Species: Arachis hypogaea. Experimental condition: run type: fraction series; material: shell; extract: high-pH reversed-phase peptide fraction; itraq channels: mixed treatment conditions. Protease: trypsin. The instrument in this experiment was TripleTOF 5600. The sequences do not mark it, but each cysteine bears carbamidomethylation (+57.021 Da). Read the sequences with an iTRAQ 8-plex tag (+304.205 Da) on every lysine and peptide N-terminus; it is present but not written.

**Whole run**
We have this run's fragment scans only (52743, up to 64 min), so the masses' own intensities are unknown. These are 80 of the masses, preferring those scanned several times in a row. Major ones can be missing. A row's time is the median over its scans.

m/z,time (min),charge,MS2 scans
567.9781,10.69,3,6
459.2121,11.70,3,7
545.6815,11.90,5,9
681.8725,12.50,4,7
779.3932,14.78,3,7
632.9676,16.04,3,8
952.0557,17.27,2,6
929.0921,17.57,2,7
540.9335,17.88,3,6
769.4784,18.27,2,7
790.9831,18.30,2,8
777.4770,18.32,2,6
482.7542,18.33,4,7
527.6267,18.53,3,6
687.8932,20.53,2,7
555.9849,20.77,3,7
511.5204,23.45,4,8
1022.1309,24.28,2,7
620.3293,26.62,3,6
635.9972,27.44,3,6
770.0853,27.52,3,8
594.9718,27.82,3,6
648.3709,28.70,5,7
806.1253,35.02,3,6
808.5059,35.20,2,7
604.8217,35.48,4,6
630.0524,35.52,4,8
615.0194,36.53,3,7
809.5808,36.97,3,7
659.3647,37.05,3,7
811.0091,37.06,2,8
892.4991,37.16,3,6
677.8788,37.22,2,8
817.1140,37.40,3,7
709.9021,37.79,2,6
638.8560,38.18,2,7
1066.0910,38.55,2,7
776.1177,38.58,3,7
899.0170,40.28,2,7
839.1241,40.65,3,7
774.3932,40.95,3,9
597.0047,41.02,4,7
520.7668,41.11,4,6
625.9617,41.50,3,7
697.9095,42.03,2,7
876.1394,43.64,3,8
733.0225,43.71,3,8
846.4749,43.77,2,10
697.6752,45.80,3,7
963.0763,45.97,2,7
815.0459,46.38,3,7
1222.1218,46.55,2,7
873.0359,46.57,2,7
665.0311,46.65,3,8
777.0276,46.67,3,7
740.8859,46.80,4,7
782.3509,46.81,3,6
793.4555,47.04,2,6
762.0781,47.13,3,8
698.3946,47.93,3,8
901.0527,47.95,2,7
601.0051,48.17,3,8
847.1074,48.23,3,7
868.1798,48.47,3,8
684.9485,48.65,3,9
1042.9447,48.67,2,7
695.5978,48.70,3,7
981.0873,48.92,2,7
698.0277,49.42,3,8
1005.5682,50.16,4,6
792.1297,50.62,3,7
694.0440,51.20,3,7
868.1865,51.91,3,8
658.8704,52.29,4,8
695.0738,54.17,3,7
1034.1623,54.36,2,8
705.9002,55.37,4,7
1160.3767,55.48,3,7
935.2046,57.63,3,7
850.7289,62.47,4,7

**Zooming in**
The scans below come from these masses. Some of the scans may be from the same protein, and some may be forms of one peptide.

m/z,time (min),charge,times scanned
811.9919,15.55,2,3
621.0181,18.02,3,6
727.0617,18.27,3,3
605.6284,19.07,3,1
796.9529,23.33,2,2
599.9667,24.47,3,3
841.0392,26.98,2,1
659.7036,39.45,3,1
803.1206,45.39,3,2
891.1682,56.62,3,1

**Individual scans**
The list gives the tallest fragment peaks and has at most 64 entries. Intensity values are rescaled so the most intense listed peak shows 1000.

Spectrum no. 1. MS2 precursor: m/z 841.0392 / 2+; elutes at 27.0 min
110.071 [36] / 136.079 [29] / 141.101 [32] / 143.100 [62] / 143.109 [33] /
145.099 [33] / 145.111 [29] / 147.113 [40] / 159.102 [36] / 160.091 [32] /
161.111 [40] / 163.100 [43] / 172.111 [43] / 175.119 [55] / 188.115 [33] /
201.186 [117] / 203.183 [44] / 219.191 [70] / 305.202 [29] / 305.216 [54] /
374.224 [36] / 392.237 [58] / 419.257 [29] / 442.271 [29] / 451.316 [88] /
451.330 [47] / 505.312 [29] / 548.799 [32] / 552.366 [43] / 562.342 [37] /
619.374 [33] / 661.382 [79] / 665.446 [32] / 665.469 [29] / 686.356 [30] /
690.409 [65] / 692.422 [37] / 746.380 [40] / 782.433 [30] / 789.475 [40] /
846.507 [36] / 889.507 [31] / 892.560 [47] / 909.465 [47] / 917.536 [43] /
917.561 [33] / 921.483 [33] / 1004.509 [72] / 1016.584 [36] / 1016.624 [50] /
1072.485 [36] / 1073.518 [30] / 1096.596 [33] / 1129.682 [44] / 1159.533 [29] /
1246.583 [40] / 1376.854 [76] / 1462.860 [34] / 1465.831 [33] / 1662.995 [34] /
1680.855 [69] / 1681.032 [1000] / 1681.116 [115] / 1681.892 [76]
Peptide call: SLGGAVGAVLTK (0.90)
From: Peptidase S9 prolyl oligopeptidase catalytic domain-containing protein (Ahy_Scaffold9g108577, A0A444WNL5)
Peak annotations:
y1: 451.32
y2: 552.37
y3: 665.45
y6: 892.56
b3: 562.34
b4: 619.37
b5: 690.41
b6: 789.48
b7: 846.51
b8: 917.54
b9: 1016.62
b10: 1129.68

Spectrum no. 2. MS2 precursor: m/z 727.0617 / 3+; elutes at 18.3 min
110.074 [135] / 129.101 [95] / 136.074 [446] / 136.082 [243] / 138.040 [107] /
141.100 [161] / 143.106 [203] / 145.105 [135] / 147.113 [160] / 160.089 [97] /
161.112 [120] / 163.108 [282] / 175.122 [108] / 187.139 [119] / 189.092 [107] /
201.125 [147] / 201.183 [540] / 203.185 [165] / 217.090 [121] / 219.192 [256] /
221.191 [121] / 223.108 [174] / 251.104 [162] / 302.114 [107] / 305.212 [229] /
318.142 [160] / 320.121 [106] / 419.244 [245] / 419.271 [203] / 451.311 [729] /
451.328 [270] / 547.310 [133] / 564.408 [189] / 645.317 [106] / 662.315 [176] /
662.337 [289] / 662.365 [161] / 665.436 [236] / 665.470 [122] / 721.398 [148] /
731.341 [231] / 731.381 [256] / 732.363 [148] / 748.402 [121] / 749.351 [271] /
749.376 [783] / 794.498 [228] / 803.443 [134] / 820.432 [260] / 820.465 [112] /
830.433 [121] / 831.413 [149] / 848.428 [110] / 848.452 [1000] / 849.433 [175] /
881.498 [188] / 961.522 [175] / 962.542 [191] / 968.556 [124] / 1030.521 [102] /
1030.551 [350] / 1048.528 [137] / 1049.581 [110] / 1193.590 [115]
Peptide call: NQDSVISYSSETLK (0.99)
From: Trafficking protein particle complex II-specific subunit (Ahy_B06g085635, A0A444YV62)
Peak annotations:
y1: 451.31
y2: 564.41
y4: 794.50
y6: 968.56
b2: 547.31
b3: 662.34
b4: 749.38
b5: 848.45
b6: 961.52
b3-17: 645.32
b5-18: 830.43
b5-17: 831.41
b7-18: 1030.55
b8-18: 1193.59
prec-17^3: 721.40
Imm-Y: 136.07
whole tag: 305.21

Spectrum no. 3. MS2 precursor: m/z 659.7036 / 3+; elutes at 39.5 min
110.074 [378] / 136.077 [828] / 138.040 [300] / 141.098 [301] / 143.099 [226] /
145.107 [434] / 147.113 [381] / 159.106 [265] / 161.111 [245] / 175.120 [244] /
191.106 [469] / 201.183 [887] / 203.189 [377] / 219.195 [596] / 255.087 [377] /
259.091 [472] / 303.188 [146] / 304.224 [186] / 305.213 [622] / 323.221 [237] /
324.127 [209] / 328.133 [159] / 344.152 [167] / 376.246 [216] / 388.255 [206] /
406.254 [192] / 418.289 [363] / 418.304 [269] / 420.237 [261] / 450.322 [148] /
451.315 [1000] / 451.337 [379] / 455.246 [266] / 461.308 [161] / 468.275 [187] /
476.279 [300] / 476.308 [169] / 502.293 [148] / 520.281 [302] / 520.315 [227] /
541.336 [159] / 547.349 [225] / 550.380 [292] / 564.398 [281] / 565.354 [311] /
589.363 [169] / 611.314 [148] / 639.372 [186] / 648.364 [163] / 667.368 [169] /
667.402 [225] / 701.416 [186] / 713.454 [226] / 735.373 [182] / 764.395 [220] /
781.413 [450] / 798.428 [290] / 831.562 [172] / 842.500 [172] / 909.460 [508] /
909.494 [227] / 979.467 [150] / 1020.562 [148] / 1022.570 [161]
Peptide call: TNFNQILEYVK (0.99)
From: biotin synthase (Ahy_B09g098351, A0A444XR09)
Peak annotations:
y1: 451.32
y2: 550.38
y3: 713.45
y4: 842.50
b1: 406.25
b3: 667.37
b4: 781.41
b5: 909.46
b6: 1022.57
b2-18: 502.29
b4-17: 764.40
a3: 639.37
Imm-Y: 136.08
whole tag: 305.21

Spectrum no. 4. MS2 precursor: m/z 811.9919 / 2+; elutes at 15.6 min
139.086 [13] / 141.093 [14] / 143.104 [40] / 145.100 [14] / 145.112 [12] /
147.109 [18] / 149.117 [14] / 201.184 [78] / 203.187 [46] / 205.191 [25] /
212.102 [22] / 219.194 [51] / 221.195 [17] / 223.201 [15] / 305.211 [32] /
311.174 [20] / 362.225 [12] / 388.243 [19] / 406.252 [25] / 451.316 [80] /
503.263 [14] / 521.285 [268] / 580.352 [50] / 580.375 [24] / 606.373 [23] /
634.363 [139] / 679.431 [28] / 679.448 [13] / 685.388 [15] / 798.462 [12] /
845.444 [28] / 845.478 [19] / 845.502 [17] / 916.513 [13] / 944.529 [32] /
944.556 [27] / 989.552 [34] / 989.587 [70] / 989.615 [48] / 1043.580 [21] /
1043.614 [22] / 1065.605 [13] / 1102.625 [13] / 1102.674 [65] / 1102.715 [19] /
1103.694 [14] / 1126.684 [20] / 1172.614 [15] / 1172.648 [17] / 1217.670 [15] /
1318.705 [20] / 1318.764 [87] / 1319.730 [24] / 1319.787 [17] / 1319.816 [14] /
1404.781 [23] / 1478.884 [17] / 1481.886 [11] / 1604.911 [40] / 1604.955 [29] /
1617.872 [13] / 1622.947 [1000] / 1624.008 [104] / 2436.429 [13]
Peptide call: TDLPNVVEK (0.99)
From: Alcohol dehydrogenase 1 (Ahy_A07g033904, A0A445CAE3)
Peak annotations:
y1: 451.32
y2: 580.35
y3: 679.43
y6: 989.59
y7: 1102.67
b2: 521.29
b3: 634.36
b5: 845.48
b6: 944.53
b7: 1043.61
b8: 1172.65
a3: 606.37
prec: 1622.95
whole tag: 305.21

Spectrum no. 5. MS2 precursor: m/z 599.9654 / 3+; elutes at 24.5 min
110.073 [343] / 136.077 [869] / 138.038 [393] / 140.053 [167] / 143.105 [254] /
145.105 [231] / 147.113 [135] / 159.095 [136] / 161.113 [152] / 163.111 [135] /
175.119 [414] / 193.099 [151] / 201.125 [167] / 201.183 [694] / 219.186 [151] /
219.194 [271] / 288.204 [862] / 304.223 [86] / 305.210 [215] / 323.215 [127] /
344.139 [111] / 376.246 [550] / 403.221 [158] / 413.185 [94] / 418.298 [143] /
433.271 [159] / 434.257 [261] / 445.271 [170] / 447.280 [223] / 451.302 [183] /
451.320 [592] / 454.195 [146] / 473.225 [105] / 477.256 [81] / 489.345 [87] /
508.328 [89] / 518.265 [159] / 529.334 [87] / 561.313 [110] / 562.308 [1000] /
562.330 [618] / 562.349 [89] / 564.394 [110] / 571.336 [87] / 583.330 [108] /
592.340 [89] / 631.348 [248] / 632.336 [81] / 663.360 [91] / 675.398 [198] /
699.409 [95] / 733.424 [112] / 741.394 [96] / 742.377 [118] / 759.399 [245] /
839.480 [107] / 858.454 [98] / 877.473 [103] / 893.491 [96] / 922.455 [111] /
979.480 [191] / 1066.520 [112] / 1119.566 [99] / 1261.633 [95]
Peptide call: AADLGSGYQLDDIR (0.99)
From: AT hook motif-containing protein (Ahy_B01g052368, A0A445APE9)
Peak annotations:
y1: 175.12
y2: 288.20
y4: 518.27
y5: 631.35
y6: 759.40
y7: 922.46
y8: 979.48
y9: 1066.52
b1: 376.25
b2: 447.28
b3: 562.31
b4: 675.40
y6-18: 741.39
y6-17: 742.38
b7-18: 858.45
Imm-Y: 136.08
whole tag: 305.21

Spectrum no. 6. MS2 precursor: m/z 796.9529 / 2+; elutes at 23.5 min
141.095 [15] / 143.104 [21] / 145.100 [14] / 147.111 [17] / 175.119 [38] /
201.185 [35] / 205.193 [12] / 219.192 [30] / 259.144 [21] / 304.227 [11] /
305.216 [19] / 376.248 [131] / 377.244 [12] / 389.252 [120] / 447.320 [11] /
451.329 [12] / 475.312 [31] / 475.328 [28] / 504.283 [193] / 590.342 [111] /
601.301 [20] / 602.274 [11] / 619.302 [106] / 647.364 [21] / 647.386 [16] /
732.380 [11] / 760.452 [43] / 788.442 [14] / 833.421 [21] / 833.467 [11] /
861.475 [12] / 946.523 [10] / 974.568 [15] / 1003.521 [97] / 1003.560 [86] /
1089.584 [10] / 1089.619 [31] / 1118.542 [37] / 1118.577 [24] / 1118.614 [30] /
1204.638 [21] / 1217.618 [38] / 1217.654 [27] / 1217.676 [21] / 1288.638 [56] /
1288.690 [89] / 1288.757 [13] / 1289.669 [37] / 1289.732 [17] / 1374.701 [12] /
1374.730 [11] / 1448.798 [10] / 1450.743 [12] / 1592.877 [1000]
Peptide call: AVDGITLN(deam)DITR (0.90)
From: Complex III subunit II (Ahy_B08g094418, A0A444Y8T0)
Peak annotations:
y1: 175.12
y3: 389.25
y4: 504.28
y5: 619.30
y6: 732.38
y7: 833.42
y8: 946.52
y9: 1003.56
y10: 1118.58
y11: 1217.65
b1: 376.25
b2: 475.31
b3: 590.34
b4: 647.36
b5: 760.45
b7: 974.57
b8: 1089.62
b9: 1204.64
y2-17: 259.14
y5-18: 601.30
y5-17: 602.27
a2: 447.32
prec-17^2: 788.44
prec: 1592.88
whole tag: 305.22

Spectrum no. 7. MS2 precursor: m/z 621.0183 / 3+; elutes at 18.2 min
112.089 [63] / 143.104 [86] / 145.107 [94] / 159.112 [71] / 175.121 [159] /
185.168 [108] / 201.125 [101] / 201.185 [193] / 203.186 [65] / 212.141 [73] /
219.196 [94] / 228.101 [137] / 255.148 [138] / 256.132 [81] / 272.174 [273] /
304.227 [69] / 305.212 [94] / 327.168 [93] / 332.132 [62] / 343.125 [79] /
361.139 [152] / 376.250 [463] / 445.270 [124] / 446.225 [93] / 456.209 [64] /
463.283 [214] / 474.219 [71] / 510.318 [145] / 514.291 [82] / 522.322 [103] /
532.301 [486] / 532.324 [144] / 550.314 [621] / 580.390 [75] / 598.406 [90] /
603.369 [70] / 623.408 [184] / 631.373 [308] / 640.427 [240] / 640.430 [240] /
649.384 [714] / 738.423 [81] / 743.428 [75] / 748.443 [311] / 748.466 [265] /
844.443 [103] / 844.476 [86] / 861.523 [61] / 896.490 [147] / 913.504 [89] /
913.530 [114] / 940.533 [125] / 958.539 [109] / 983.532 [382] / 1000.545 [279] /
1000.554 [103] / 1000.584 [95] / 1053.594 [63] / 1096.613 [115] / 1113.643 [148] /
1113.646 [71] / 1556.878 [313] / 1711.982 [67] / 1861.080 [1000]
Peptide call: ASSVVISGTDIVRPR (0.99)
From: fumarylacetoacetase (Ahy_B04g069550, A0A444ZCX7)
Peak annotations:
y1: 175.12
y2: 272.17
y5: 640.43
y8: 913.53
y9: 1000.55
y10: 1113.64
y14^2: 743.43
b1: 376.25
b2: 463.28
b3: 550.31
b4: 649.38
b5: 748.44
b6: 861.52
y2-17: 255.15
y4-17: 510.32
y5-17: 623.41
y6-17: 738.42
y8-17: 896.49
y9-17: 983.53
y10-17: 1096.61
b2-18: 445.27
b3-18: 532.30
b4-18: 631.37
a3: 522.32
prec: 1861.08
int. IS: 201.13
int. SGTD: 361.14
Imm-R-17: 112.09
whole tag: 305.21

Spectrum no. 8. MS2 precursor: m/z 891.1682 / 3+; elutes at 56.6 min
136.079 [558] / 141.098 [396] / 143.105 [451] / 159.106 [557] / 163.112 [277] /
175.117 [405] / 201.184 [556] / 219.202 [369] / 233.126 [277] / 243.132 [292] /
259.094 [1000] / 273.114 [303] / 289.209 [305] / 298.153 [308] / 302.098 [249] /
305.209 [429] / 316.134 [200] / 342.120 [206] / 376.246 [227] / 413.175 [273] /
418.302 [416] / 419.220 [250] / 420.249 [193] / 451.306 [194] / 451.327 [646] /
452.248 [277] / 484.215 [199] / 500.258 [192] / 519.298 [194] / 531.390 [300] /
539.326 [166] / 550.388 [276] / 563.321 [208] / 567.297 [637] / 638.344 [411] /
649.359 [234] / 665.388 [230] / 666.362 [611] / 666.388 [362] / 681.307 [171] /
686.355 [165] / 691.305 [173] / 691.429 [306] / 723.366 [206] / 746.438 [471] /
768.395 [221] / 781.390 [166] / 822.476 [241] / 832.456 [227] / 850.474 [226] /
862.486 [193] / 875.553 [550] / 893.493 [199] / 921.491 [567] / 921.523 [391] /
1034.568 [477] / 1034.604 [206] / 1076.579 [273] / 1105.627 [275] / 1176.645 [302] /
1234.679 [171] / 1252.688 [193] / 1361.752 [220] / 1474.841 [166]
Peptide call: DFVPSALAFLMNGEPDIVK (0.99)
From: Alkaline/neutral invertase (DS421_19g666290, A0A6B9VFP4)
Peak annotations:
y1: 451.33
y2: 550.39
y5: 875.55
b2: 567.30
b3: 666.39
b5: 850.47
b6: 921.49
b7: 1034.57
b8: 1105.63
b9: 1252.69
b5-18: 832.46
b9-18: 1234.68

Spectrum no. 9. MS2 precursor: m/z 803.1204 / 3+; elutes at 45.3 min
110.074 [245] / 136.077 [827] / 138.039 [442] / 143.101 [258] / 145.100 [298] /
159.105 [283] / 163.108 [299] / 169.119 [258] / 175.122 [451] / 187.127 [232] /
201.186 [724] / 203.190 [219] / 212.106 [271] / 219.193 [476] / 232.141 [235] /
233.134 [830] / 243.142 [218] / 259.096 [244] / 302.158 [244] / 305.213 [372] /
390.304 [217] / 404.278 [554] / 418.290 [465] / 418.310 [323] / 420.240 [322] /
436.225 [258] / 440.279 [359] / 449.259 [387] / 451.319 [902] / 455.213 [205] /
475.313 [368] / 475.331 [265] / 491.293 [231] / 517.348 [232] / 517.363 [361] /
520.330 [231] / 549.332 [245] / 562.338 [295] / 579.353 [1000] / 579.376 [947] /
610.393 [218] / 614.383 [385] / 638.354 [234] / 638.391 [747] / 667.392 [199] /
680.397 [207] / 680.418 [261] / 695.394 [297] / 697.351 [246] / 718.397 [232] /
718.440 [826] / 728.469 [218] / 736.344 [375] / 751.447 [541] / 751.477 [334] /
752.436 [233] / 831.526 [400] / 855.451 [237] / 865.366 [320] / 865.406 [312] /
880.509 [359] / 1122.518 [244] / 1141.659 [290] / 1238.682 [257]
Peptide call: IGYIEQTEIFQTTPPPLR (0.99)
From: Nop domain-containing protein (Ahy_B08g089716, A0A444XYP2)
Peak annotations:
y1: 175.12
y5: 579.35
y6: 680.42
b1: 418.29
b2: 475.31
b3: 638.39
b4: 751.48
b5: 880.51
b8: 1238.68
y5-17: 562.34
a1: 390.30
a3: 610.39
Imm-Y: 136.08

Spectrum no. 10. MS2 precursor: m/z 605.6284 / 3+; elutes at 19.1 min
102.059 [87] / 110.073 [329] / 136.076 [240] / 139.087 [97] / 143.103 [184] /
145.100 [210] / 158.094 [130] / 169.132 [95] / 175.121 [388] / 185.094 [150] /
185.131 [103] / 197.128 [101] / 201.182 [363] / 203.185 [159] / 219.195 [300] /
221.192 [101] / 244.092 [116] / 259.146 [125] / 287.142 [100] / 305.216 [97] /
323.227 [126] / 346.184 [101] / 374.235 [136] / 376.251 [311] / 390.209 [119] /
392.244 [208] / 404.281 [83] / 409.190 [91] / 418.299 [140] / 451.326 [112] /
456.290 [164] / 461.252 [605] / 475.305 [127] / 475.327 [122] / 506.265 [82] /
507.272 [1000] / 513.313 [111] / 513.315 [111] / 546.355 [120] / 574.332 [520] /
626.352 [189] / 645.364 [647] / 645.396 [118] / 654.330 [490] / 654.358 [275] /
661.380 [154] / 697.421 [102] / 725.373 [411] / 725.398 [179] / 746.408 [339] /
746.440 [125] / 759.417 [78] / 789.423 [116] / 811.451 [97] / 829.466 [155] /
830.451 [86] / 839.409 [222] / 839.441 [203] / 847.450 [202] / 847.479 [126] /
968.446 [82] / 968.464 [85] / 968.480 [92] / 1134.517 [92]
Peptide call: SDFANETTAIANTR (0.99)
From: SHSP domain-containing protein (Ahy_A07g032017, A0A444YD22)
Peak annotations:
y1: 175.12
y3: 390.21
y4: 461.25
y5: 574.33
y6: 645.36
y7: 746.41
y8: 847.45
b1: 392.24
b2: 507.27
b3: 654.33
b4: 725.37
b5: 839.41
b6: 968.46
y1-17: 158.09
y8-18: 829.47
y8-17: 830.45
a3: 626.35
int. NE: 244.09

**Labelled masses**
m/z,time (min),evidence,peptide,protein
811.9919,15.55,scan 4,TDLPNVVEK,Alcohol dehydrogenase 1 (A0A445CAE3)
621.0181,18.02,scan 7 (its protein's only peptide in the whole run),ASSVVISGTDIVRPR,fumarylacetoacetase (A0A444ZCX7) (rests on one peptide)
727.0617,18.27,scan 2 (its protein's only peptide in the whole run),NQDSVISYSSETLK,Trafficking protein particle complex II-specific subunit (A0A444YV62) (rests on one peptide)
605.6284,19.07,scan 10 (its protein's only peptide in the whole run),SDFANETTAIANTR,SHSP domain-containing protein (A0A444YD22) (rests on one peptide)
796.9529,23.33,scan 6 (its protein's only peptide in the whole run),AVDGITLN(deam)DITR,Complex III subunit II (A0A444Y8T0) (rests on one peptide)
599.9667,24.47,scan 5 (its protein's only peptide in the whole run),AADLGSGYQLDDIR,AT hook motif-containing protein (A0A445APE9) (rests on one peptide)
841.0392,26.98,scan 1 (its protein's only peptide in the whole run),SLGGAVGAVLTK,Peptidase S9 prolyl oligopeptidase catalytic domain-containing protein (A0A444WNL5) (rests on one peptide)
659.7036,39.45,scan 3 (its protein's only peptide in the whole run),TNFNQILEYVK,biotin synthase (A0A444XR09) (rests on one peptide)
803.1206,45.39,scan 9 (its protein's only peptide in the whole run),IGYIEQTEIFQTTPPPLR,Nop domain-containing protein (A0A444XYP2) (rests on one peptide)
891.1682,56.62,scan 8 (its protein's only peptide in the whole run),DFVPSALAFLMNGEPDIVK,Alkaline/neutral invertase (A0A6B9VFP4) (rests on one peptide)